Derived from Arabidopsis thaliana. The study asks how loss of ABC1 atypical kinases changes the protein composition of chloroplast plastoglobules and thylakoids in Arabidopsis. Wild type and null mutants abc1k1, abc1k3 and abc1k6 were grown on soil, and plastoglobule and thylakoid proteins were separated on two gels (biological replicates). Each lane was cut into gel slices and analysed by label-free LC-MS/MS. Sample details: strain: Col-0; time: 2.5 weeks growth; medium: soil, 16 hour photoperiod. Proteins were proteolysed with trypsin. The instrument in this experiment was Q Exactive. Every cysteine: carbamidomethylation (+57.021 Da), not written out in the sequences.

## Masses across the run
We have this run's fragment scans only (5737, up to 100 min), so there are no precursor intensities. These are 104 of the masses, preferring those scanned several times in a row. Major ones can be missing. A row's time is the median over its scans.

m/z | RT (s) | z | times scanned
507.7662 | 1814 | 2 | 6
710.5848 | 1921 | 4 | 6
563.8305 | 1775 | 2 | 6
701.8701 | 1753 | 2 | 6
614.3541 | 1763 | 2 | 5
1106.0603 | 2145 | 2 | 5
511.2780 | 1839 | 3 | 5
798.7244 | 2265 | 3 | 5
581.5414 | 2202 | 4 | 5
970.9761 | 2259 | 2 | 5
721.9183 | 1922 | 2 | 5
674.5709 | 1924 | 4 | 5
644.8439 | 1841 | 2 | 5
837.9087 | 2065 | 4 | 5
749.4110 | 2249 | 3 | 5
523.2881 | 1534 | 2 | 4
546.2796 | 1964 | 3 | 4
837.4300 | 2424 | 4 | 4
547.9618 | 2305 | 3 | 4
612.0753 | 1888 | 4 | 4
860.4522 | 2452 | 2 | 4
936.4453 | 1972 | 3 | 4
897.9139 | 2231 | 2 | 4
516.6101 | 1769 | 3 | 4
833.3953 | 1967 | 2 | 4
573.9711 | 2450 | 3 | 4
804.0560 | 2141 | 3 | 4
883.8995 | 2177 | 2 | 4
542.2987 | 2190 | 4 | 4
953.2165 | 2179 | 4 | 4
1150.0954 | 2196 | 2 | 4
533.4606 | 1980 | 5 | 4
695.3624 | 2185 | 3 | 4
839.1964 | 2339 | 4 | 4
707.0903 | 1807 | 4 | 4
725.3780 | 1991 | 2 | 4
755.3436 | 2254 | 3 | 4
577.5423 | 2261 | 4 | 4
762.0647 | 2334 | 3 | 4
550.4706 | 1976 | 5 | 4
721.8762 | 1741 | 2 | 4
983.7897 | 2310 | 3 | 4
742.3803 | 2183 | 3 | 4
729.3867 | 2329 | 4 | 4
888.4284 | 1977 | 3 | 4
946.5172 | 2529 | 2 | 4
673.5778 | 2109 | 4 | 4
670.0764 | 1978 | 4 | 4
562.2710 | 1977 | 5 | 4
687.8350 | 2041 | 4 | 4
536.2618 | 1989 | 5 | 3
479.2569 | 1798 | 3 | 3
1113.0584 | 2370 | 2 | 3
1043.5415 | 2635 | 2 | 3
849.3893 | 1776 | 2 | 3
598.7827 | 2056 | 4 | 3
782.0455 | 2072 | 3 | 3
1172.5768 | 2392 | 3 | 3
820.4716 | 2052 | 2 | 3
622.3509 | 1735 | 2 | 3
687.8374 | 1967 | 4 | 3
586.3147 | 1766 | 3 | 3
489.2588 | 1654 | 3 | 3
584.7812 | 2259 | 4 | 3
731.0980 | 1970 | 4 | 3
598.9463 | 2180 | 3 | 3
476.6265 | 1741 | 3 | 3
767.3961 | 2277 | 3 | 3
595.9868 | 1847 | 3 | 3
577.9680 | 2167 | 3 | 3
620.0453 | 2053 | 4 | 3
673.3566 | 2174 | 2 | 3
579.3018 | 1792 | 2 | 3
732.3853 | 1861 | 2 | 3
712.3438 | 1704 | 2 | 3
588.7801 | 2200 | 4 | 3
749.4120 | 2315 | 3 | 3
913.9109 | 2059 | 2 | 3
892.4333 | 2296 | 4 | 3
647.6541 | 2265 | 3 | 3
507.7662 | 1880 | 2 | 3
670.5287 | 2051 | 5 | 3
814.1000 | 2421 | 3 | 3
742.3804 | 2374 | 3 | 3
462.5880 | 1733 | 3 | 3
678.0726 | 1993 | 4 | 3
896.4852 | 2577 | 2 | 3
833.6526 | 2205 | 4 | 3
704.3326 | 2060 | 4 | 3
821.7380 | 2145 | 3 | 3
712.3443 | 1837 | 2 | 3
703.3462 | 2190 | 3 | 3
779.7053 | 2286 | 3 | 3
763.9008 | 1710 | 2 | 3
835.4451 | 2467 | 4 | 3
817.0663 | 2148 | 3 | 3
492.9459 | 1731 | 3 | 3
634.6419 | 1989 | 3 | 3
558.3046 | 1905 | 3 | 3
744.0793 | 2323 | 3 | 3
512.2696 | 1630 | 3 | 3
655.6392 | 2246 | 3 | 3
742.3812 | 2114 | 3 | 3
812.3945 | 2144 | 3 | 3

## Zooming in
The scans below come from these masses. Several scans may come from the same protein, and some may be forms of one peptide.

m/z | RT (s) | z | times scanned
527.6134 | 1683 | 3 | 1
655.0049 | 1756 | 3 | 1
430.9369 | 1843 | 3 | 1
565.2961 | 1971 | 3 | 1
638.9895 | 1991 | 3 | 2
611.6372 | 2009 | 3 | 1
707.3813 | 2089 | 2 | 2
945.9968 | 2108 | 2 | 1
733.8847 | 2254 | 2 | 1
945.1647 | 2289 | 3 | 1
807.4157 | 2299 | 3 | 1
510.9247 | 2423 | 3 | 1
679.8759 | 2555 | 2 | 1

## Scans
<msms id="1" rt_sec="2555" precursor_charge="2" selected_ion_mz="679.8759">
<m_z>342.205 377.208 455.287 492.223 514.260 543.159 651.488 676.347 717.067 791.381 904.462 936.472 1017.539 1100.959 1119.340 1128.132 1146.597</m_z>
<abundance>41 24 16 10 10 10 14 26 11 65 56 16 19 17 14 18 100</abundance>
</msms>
Sequence: IVELIDALDAMR - 99%
Protein: T6K12.12 protein (T6K12.12, Q9M8Y2)
Annotation: y10 = 1146.597, y7 = 791.381, y8 = 904.462, b3 = 342.205, y6 = 676.347, y9 = 1017.539, b4 = 455.287, y4 = 492.223

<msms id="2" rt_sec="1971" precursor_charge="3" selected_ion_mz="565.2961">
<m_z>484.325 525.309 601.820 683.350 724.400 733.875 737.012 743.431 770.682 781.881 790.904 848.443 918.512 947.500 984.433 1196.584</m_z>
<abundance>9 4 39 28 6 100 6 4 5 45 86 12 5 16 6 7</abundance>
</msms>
Sequence: INTYANFRDDVLPR - 90%
Protein: 1,4-alpha-glucan-branching enzyme 2-1, chloroplastic/amyloplastic (SBE2.1, O23647)
Annotation: y12^2 = 733.875, y13^2 = 790.904, y13-H2O^2 = 781.881, y10^2 = 601.820, y11^2 = 683.350, y4 = 484.325

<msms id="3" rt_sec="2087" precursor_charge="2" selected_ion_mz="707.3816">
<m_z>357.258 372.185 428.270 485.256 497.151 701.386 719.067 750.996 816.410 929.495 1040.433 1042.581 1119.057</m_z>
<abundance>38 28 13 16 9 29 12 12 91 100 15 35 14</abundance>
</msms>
Sequence: EELLLDGSEAPIK - 90%
Protein: Tripeptidyl-peptidase 2 (TPP2, F4JVN6)
Annotation: y9 = 929.495, y8 = 816.410, y10 = 1042.581, y7 = 701.386, b4 = 485.256

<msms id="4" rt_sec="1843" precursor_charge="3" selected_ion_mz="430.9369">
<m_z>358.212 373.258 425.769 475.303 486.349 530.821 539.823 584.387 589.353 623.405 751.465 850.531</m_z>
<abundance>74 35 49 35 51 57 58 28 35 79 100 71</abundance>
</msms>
Sequence: LVEVVQHIVVR - 99%
Protein: DNA-directed RNA polymerase subunit beta'' (rpoC2, P56764)
Annotation: y6 = 751.465, y5 = 623.405, y7 = 850.531, y9^2 = 539.823, y9-H2O^2 = 530.821, y4 = 486.349, y7^2 = 425.769, y8^2 = 475.303, y10^2 = 589.353, y3 = 373.258

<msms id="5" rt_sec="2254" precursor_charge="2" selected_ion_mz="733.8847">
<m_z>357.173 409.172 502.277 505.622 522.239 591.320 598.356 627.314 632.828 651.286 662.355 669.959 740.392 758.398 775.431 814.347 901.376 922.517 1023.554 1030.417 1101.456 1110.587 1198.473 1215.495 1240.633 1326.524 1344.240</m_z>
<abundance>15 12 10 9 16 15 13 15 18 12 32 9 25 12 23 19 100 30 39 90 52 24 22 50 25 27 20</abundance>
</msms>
Sequence: LNESTFIASLM[+15.9949]PK - 50%; LNESTFLASLM[+15.9949]PK - 50%
Protein: Tripeptidyl-peptidase 2 (TPP2, F4JVN6)
Annotation (first sequence): y9 = 1023.554, y6 = 662.355, y8 = 922.517, y10 = 1110.587, y7 = 775.431, y5 = 591.320, b3 = 357.173, y6-CH4SO = 598.356, y7-NH3 = 758.398

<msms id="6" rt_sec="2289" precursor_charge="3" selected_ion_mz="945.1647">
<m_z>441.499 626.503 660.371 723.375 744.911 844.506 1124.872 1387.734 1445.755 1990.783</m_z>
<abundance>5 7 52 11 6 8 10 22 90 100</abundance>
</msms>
Sequence: IGGSLQDQVIYDVGNLKTPCRPFQK - 60%
Protein: Heparanase-like protein 1 (At5g07830, Q9FF10), if the peptide is right
Annotation: b14 = 1445.755, y12^2 = 723.375

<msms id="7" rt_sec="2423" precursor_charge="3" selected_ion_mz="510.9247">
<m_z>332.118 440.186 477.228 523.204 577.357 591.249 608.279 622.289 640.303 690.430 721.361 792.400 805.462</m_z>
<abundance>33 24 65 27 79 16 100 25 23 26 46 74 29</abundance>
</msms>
Sequence: YFETVVALMSDQK - 99%
Protein: Probable glutamyl endopeptidase, chloroplastic (GEP, Q8VZF3)
Annotation: y5 = 608.279, y7 = 792.400, y6 = 721.361, b5-H2O = 622.289, b3 = 440.186, b5 = 640.303, y5-NH3 = 591.249

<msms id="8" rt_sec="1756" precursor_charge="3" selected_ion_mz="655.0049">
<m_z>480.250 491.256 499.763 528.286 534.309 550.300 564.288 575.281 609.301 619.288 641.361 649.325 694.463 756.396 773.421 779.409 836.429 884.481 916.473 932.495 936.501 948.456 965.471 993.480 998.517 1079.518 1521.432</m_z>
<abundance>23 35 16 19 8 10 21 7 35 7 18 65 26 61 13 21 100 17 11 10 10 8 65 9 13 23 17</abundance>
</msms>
Sequence: LREEIDKNEGGLEAFSR - 99%
Protein: 1,4-alpha-glucan-branching enzyme 2-1, chloroplastic/amyloplastic (SBE2.1, O23647)
Annotation: y8 = 836.429, parent-NH3^3 = 649.325, y9 = 965.471, b6 = 756.396, y5 = 609.301, b8-NH3^2 = 491.256, y4 = 480.250, y10 = 1079.518, b9^2 = 564.288, y7 = 779.409, b4 = 528.286, b5 = 641.361, b7 = 884.481, b8^2 = 499.763, b8 = 998.517, y9-NH3 = 948.456

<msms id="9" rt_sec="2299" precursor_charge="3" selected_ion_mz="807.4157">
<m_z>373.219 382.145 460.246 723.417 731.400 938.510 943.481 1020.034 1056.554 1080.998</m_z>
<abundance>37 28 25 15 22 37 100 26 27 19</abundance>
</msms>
Sequence: M[+15.9949]SFYTGLGIHQLLPDGTLSPEK - 90%
Protein: Probable glutamyl endopeptidase, chloroplastic (GEP, Q8VZF3)
Annotation: y9 = 943.481, y18^2 = 938.510, b3 = 382.145, y10 = 1056.554, y19^2 = 1020.034, y4 = 460.246, y7 = 731.400

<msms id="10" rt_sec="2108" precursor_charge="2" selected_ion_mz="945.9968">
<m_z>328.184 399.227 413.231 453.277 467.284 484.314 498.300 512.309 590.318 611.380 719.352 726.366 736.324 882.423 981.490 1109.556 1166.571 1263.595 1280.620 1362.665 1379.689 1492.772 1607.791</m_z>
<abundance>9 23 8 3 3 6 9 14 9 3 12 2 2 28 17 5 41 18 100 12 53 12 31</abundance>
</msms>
Sequence: LGLDLVSSM[+15.9949]KEELDLGR - 90%
Protein: Proteasome maturation factor (At1g62920, F4I0E9)
Annotation: y11 = 1280.620, y12 = 1379.689, y14 = 1607.791, b4 = 399.227, y11-NH3 = 1263.595, b5 = 512.309, y12-NH3 = 1362.665, y13 = 1492.772, a5 = 484.314, b6 = 611.380

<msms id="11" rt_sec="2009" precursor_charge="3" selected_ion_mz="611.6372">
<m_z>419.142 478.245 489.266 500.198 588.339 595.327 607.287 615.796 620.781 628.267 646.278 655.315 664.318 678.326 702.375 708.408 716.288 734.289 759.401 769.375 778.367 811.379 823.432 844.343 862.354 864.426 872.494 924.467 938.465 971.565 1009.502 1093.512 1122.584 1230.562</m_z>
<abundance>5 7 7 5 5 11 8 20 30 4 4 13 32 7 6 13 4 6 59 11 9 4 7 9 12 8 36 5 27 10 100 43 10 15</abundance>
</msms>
Sequence: DTVSDDTQVLGNVDVQK - 90%
Protein: 1,4-alpha-glucan-branching enzyme 2-1, chloroplastic/amyloplastic (SBE2.1, O23647)
Annotation: y7 = 759.401, y8 = 872.494, b8 = 862.354, y9 = 971.565, b8-H2O = 844.343, y4 = 489.266, y6 = 702.375, b7 = 734.289, y5 = 588.339, b5-H2O = 500.198, int SDDT = 419.142, b7-H2O = 716.288

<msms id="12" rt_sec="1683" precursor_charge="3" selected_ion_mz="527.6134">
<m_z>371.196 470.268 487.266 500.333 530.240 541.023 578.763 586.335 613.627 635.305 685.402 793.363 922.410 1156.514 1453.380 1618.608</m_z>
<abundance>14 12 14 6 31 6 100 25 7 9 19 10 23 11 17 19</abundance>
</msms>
Sequence: LVVLPHESH[+15.9949]GYSAR - 35%
Protein: Probable glutamyl endopeptidase, chloroplastic (GEP, Q8VZF3), if the peptide is right
Annotation: y10^2 = 578.763, y9^2 = 530.240, y8 = 922.410, y10 = 1156.514, y7 = 793.363, y11^2 = 635.305

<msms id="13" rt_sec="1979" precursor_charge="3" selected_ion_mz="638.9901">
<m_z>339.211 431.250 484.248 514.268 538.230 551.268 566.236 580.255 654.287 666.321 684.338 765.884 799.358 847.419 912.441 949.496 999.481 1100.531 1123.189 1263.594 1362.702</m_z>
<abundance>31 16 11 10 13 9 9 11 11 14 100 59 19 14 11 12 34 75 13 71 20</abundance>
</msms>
Sequence: EVGVPAVYTSLDPSTDHK - 90%
Protein: Probable glutamyl endopeptidase, chloroplastic (GEP, Q8VZF3)
Annotation: y6 = 684.338, y10 = 1100.531, y11 = 1263.594, y14^2 = 765.884, y9 = 999.481, y7 = 799.358, y6-H2O = 666.321, int PSTDH = 538.230, y8 = 912.441

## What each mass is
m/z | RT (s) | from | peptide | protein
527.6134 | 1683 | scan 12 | LVVLPHESH[+15.9949]GYSAR (only a guess) | GEP, if the peptide is right
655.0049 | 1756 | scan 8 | LREEIDKNEGGLEAFSR | SBE2.1
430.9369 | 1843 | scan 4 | LVEVVQHIVVR | rpoC2
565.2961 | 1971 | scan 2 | INTYANFRDDVLPR | SBE2.1
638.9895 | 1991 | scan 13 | EVGVPAVYTSLDPSTDHK | GEP
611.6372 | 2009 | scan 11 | DTVSDDTQVLGNVDVQK | SBE2.1
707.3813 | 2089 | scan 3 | EELLLDGSEAPIK | TPP2
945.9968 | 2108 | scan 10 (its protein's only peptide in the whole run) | LGLDLVSSM[+15.9949]KEELDLGR | Proteasome maturation factor (F4I0E9) (rests on one peptide)
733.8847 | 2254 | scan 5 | LNESTFIASLM[+15.9949]PK (I or L uncertain) | TPP2
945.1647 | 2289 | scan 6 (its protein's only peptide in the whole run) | IGGSLQDQVIYDVGNLKTPCRPFQK (uncertain) | At5g07830, if the peptide is right (rests on one peptide)
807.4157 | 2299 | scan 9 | M[+15.9949]SFYTGLGIHQLLPDGTLSPEK | GEP
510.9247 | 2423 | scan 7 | YFETVVALMSDQK | GEP
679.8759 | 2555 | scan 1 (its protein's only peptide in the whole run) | IVELIDALDAMR | T6K12.12 (rests on one peptide)

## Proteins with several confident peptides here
- Scans 2, 8 and 11: 3 peptides of 1,4-alpha-glucan-branching enzyme 2-1, chloroplastic/amyloplastic (SBE2.1, O23647). These scans cover residues 91-107, 184-200 and 342-355 of its 858 residues.
- Scans 3 and 5: 2 peptides of Tripeptidyl-peptidase 2 (TPP2, F4JVN6). These scans cover residues 107-119 and 880-892 of its 1380 residues.
- Scans 7, 9 and 13: 3 peptides of Probable glutamyl endopeptidase, chloroplastic (GEP, Q8VZF3). These scans cover residues 174-195, 341-358 and 588-600 of its 960 residues. Scan 12 may belong here too.